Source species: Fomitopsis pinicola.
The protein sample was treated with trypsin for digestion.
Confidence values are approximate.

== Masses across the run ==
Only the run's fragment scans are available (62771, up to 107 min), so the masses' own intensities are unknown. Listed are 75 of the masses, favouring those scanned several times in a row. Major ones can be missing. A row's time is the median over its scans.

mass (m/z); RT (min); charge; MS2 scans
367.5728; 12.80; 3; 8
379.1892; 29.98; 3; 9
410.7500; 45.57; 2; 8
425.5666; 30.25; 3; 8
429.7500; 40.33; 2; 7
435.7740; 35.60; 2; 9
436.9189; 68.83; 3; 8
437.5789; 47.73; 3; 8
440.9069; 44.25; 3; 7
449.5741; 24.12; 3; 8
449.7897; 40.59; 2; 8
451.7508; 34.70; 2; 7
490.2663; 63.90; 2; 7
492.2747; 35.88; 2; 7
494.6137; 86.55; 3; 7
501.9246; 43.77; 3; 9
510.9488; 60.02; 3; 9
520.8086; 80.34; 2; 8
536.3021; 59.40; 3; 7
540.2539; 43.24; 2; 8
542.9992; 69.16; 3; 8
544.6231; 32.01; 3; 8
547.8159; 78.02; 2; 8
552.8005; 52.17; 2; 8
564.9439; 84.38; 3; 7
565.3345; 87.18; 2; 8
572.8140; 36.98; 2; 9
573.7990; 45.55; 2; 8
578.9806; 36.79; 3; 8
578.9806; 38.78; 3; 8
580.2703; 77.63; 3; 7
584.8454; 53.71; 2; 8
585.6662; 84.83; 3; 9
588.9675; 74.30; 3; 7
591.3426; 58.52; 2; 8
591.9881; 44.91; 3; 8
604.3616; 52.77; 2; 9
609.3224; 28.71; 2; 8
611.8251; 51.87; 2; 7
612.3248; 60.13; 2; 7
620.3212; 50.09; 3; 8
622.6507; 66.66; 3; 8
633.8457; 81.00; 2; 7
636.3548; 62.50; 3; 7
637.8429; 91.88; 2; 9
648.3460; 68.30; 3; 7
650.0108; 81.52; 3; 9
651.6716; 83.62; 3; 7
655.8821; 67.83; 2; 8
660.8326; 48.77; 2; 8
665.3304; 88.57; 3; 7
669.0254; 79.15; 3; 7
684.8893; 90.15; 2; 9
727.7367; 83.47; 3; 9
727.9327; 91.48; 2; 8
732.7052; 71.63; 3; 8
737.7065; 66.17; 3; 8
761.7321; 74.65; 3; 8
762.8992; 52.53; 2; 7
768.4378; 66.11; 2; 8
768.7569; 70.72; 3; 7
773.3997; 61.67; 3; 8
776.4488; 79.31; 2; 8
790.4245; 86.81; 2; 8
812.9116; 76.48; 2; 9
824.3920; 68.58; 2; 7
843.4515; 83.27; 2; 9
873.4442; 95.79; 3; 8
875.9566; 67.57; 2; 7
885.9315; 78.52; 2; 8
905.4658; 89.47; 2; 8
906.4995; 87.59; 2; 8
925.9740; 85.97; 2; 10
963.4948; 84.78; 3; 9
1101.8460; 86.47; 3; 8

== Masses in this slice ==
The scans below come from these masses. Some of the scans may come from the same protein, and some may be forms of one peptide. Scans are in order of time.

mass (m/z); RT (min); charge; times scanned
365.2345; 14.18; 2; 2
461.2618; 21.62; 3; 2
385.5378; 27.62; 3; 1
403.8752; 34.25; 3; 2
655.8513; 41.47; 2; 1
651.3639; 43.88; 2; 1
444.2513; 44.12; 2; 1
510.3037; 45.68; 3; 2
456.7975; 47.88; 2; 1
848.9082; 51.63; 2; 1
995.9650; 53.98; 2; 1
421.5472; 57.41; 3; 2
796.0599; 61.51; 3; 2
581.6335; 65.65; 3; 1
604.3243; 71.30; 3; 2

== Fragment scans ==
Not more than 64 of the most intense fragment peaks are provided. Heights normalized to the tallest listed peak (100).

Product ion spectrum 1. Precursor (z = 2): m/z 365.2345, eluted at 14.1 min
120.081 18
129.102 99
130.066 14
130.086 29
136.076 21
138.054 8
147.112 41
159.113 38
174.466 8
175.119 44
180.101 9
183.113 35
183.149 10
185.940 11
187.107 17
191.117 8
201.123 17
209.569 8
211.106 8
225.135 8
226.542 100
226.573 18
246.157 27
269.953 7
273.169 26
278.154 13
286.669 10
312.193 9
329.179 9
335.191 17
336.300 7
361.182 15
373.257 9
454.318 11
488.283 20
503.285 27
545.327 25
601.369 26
Proposed peptide: none found

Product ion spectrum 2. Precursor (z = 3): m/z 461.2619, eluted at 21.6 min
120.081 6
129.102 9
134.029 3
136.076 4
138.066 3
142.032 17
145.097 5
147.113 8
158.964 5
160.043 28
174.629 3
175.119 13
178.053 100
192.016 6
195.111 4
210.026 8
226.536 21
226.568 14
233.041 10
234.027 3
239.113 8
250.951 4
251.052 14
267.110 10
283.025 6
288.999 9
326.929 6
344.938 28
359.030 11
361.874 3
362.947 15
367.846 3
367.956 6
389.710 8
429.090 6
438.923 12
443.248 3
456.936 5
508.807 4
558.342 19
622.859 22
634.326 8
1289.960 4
Proposed peptide: HEVLLRPQYAR
Assignment confidence: confident, 99%
Source protein: Cytochrome b5 heme-binding domain-containing protein (FOMPIDRAFT_1028852, S8FPH1, Fomitopsis schrenkii)
Labelled peaks:
imm(Y): 136.076
y1: 175.119
a2: 239.113
b2: 267.110
y8^2+: 508.807
y9^2+: 558.342
y10^2+: 622.859
y5: 634.326

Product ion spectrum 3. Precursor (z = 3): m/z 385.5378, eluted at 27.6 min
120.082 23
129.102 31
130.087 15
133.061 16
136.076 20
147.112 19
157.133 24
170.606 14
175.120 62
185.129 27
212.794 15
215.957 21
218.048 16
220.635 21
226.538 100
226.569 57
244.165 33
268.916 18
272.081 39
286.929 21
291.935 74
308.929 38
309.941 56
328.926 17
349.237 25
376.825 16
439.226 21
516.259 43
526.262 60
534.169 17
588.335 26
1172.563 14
Proposed peptide: IRDMISTYR
Assignment confidence: confident, 98%
Source protein: Gfd2/YDR514C-like C-terminal domain-containing protein (FOMPIDRAFT_1022316, S8EFH4, Fomitopsis schrenkii)
Labelled peaks:
imm(Y): 136.076
y1: 175.120
y3: 439.226
b4: 516.259
y4: 526.262

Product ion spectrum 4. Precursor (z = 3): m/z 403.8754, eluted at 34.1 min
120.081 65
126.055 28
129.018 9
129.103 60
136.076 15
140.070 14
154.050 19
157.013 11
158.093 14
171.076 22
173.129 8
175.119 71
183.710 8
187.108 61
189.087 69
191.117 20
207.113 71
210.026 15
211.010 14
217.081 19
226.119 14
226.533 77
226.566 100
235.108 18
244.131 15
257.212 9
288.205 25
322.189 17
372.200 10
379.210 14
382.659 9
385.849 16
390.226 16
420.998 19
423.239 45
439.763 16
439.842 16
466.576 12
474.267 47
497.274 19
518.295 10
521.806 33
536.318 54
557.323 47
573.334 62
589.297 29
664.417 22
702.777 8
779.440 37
Proposed peptide: SEDVDKLTFR
Assignment confidence: confident, 99%
Source protein: Gfd2/YDR514C-like C-terminal domain-containing protein (FOMPIDRAFT_1022316, S8EFH4, Fomitopsis schrenkii)
Labelled peaks:
imm(F): 120.081
y1-NH3: 158.093
y1: 175.119
a2: 189.087
b2: 217.081
y2: 322.189
y6^2+: 390.226
y3: 423.239
y7^2+: 439.763
y8^2+: 497.274
y4: 536.318
y5: 664.417
y6: 779.440

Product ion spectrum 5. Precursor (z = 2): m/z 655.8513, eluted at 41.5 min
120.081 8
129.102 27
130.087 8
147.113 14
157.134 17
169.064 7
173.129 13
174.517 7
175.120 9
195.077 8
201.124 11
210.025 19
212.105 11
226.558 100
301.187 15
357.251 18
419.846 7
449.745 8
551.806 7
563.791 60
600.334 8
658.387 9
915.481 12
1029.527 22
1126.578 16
Proposed peptide: ALPNQEDVSPLK
Assignment confidence: confident, 99%
Source protein: Gfd2/YDR514C-like C-terminal domain-containing protein (FOMPIDRAFT_1022316, S8EFH4, Fomitopsis schrenkii)
Labelled peaks:
y1-H2O: 129.102
y1-NH3: 130.087
y1: 147.113
a2: 157.134
y3: 357.251
y10^2+: 563.791
y8: 915.481
y9: 1029.527
y10: 1126.578

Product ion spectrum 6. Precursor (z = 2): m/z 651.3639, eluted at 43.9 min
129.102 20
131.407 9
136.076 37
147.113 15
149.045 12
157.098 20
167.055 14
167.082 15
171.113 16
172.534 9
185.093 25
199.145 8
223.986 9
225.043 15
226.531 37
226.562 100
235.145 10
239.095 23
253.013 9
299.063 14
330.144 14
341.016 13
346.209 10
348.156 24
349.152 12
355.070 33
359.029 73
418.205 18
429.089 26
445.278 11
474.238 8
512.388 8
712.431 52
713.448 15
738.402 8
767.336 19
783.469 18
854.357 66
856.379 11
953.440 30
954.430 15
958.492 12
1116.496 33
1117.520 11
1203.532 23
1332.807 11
Proposed peptide: LGANYAPGLVAQK
Assignment confidence: confident, 99%
Source protein: Branched-chain-amino-acid aminotransferase (DAEQUDRAFT_719981, A0A165UEN5, Daedalea quercina)
Labelled peaks:
y1-H2O: 129.102
imm(Y): 136.076
y1: 147.113
b2: 171.113
y3: 346.209
y4: 445.278
y7: 712.431
y8: 783.469

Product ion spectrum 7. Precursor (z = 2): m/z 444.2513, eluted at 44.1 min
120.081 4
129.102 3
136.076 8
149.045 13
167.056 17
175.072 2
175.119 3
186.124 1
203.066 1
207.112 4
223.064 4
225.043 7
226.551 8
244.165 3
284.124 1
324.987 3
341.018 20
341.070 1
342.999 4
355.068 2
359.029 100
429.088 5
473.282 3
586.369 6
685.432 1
Proposed peptide: DSVLNIAR
Assignment confidence: leaning, 80%
Could also be: DSVVSPKR, doubtful, 10%
Different peptides fit this precursor.
Source protein: Branched-chain-amino-acid aminotransferase (DAEQUDRAFT_719981, A0A165UEN5, Daedalea quercina), if the peptide is right
Labelled peaks, taking the likeliest candidate:
a2: 175.072
y1: 175.119
b2: 203.066
b3-H2O: 284.124
y4: 473.282
y5: 586.369
y6: 685.432

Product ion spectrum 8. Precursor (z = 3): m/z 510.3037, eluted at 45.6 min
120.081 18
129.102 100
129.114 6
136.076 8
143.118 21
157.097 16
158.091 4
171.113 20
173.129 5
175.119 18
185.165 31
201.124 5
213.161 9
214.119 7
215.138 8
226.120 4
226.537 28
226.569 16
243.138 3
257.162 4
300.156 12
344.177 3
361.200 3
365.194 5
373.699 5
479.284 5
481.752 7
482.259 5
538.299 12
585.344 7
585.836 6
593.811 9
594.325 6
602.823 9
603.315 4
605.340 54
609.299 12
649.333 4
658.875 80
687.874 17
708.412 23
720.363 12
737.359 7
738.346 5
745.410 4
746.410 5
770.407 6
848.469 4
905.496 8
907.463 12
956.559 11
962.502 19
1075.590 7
Proposed peptide: IVFGRPLSSQAVVR
Assignment confidence: confident, 99%
Source protein: Cytochrome b5 heme-binding domain-containing protein (FOMPIDRAFT_1028852, S8FPH1, Fomitopsis schrenkii)
Labelled peaks:
imm(F): 120.081
imm(R): 129.114
y1-NH3: 158.091
y1: 175.119
a2: 185.165
b2: 213.161
y2-NH3: 257.162
internal FGR: 361.200
y7-NH3^2+: 365.194
b9^2+: 479.284
y11^2+: 585.344
y12^2+: 658.875
y13^2+: 708.412
y7: 746.410
y9: 956.559
Likely co-fragmented peptide: GVGLELGGKDPAYVR, charge 3, m/z 510.95; its peaks: b2 157.097, b3 214.119, y5 605.340, y7 848.469, y10 1075.590

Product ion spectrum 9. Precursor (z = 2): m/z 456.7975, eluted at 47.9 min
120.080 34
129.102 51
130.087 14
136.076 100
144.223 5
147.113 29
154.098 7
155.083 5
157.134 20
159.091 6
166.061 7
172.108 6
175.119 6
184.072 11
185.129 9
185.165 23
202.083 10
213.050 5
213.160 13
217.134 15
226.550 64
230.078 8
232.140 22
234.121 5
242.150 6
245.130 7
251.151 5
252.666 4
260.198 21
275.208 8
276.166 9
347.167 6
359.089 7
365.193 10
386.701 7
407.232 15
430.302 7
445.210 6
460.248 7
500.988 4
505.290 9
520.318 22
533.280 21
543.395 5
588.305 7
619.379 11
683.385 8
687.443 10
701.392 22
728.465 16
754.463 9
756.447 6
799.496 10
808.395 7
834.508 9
Proposed peptide: LAGQIGLLK
Assignment confidence: confident, 99%
Source protein: Cytochrome b5 heme-binding domain-containing protein (FOMPIDRAFT_1028852, S8FPH1, Fomitopsis schrenkii)
Labelled peaks:
y1-H2O: 129.102
y1-NH3: 130.087
y1: 147.113
a2: 157.134
b2: 185.129
b3: 242.150
y2: 260.198
y4: 430.302
y7: 728.465
y8: 799.496

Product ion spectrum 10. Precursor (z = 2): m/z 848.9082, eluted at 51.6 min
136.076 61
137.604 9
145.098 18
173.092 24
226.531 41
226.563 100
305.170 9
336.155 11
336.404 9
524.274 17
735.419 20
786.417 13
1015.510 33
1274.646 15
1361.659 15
Proposed peptide: TAYSSTAGTAYVTFEK
Assignment confidence: fairly confident, 90%
Source protein: Cytochrome b5 heme-binding domain-containing protein (FOMPIDRAFT_1028852, S8FPH1, Fomitopsis schrenkii)
Labelled peaks:
imm(Y): 136.076
a2: 145.098
b2: 173.092
b3: 336.155
y4: 524.274
y6: 786.417
y9: 1015.510
y12: 1274.646
y13: 1361.659

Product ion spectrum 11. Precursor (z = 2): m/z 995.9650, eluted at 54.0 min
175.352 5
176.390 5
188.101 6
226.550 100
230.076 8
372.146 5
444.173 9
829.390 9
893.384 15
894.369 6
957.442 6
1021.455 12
Proposed peptide: NDVDVGTGLVGAPAC[Carbamidomethyl]GDVM[Oxidation]K
Assignment confidence: tentative, 60%
Source protein: Iron-sulfur cluster assembly protein (FOMPIDRAFT_1022708, S8EHS3, Fomitopsis schrenkii), if the peptide is right
Labelled peaks:
b2: 230.076
b4: 444.173
y8-CH4SO: 829.390
y8: 893.384
y10-CH4SO: 957.442
y10: 1021.455

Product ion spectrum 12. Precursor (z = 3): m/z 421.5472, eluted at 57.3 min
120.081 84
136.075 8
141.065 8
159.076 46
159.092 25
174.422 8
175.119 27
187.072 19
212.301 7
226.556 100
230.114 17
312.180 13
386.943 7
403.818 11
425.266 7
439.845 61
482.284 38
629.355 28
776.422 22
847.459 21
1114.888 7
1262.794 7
Proposed peptide: DATQAFFGLHR
Assignment confidence: confident, 99%
Source protein: Cytochrome b5 heme-binding domain-containing protein (FOMPIDRAFT_1028852, S8FPH1, Fomitopsis schrenkii)
Labelled peaks:
imm(F): 120.081
a2: 159.076
y1: 175.119
b2: 187.072
internal TQ: 230.114
y2: 312.180
y3: 425.266
y4: 482.284
y5: 629.355
y6: 776.422
y7: 847.459

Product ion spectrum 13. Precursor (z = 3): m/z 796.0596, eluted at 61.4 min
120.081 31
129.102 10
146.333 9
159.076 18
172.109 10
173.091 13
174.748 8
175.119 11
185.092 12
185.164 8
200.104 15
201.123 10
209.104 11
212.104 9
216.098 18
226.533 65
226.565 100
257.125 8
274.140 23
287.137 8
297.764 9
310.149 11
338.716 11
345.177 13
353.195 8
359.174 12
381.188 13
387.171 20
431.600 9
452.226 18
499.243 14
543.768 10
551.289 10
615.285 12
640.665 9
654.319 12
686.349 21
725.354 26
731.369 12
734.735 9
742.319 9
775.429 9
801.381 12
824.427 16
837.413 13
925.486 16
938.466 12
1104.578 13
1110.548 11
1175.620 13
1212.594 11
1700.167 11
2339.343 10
Proposed peptide: QAGFIDVSQSAATGQTVATAHAPSA
Assignment confidence: fairly confident, 90%
Source protein: Iron-sulfur cluster assembly protein (FOMPIDRAFT_1022708, S8EHS3, Fomitopsis schrenkii)
Labelled peaks:
imm(F): 120.081
y2-H2O: 159.076
a2: 172.109
b2: 200.104
b3: 257.125
y3: 274.140
internal QSA: 287.137
internal TAH: 310.149
y4: 345.177
internal ATAH: 381.188
b4-NH3: 387.171
b6-NH3: 615.285
y7: 654.319
y8: 725.354
b7: 731.369
b8-NH3: 801.381
y9: 824.427
y10: 925.486
y12: 1110.548

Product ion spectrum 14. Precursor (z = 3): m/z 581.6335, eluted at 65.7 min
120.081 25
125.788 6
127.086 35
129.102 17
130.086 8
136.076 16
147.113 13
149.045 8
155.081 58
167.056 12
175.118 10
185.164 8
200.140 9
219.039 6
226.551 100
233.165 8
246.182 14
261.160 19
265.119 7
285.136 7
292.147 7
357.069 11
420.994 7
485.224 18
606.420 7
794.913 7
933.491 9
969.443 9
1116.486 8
Proposed peptide: GPLFLVFHDNNQDVK
Assignment confidence: fairly confident, 90%
Source protein: Gfd2/YDR514C-like C-terminal domain-containing protein (FOMPIDRAFT_1022316, S8EFH4, Fomitopsis schrenkii)
Labelled peaks:
imm(F): 120.081
a2: 127.086
y1-H2O: 129.102
y1-NH3: 130.086
y1: 147.113
b2: 155.081
internal LF-CO: 233.165
y2: 246.182
internal LF: 261.160
internal FH: 285.136
y8^2+: 485.224
y13^2+: 794.913
y8: 969.443

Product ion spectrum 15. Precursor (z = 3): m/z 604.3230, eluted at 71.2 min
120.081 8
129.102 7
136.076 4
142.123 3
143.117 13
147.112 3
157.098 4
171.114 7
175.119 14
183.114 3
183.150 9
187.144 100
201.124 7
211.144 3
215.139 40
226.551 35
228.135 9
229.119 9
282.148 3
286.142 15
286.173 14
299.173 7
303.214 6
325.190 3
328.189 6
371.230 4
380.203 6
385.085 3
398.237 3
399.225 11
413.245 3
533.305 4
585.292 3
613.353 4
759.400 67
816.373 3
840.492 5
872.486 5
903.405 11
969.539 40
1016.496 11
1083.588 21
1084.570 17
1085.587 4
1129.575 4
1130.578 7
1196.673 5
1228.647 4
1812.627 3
Proposed peptide: VGQGLQVILSNFNHER
Assignment confidence: fairly confident, 90%
Source protein: Cytochrome b5 heme-binding domain-containing protein (FOMPIDRAFT_1028852, S8FPH1, Fomitopsis schrenkii)
Labelled peaks:
imm(F): 120.081
a2: 129.102
b2: 157.098
y1: 175.119
y6: 816.373
y7: 903.405
y8: 1016.496
y9: 1129.575
y10: 1228.647
Likely co-fragmented peptide: TLAVDLLNPLPETEKR, charge 3, m/z 603.68; its peaks: b2 215.139, y2 303.214, y4 533.305, b6 613.353, y6 759.400, y7 872.486, y8 969.539, y9 1083.588, y10 1196.673

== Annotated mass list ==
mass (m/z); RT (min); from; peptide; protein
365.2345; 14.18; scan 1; no label; -
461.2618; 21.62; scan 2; HEVLLRPQYAR; Cytochrome b5 heme-binding domain-containing protein (S8FPH1)
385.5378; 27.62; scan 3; IRDMISTYR; Gfd2/YDR514C-like C-terminal domain-containing protein (S8EFH4)
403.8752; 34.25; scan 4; SEDVDKLTFR; Gfd2/YDR514C-like C-terminal domain-containing protein (S8EFH4)
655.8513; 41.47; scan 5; ALPNQEDVSPLK; Gfd2/YDR514C-like C-terminal domain-containing protein (S8EFH4)
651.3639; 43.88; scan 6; LGANYAPGLVAQK; Branched-chain-amino-acid aminotransferase (A0A165UEN5)
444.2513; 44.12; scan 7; DSVLNIAR (uncertain); Branched-chain-amino-acid aminotransferase (A0A165UEN5), if the peptide is right
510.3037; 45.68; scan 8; IVFGRPLSSQAVVR; Cytochrome b5 heme-binding domain-containing protein (S8FPH1)
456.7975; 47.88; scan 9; LAGQIGLLK; Cytochrome b5 heme-binding domain-containing protein (S8FPH1)
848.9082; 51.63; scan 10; TAYSSTAGTAYVTFEK; Cytochrome b5 heme-binding domain-containing protein (S8FPH1)
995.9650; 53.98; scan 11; NDVDVGTGLVGAPAC[Carbamidomethyl]GDVM[Oxidation]K (uncertain); Iron-sulfur cluster assembly protein (S8EHS3), if the peptide is right
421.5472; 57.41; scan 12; DATQAFFGLHR; Cytochrome b5 heme-binding domain-containing protein (S8FPH1)
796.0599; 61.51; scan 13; QAGFIDVSQSAATGQTVATAHAPSA; Iron-sulfur cluster assembly protein (S8EHS3)
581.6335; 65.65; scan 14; GPLFLVFHDNNQDVK; Gfd2/YDR514C-like C-terminal domain-containing protein (S8EFH4)
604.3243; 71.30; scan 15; VGQGLQVILSNFNHER; Cytochrome b5 heme-binding domain-containing protein (S8FPH1)

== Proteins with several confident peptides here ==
- Scans 2, 8, 9, 10, 12 and 15: 6 peptides of Cytochrome b5 heme-binding domain-containing protein (FOMPIDRAFT_1028852, S8FPH1, Fomitopsis schrenkii). These scans cover residues 56-77, 321-336, 348-363, 389-402 and 438-446 of its 516 residues.
- Scans 3, 4, 5 and 14: 4 peptides of Gfd2/YDR514C-like C-terminal domain-containing protein (FOMPIDRAFT_1022316, S8EFH4, Fomitopsis schrenkii). These scans cover residues 21-32, 229-238, 241-249 and 252-266 of its 440 residues.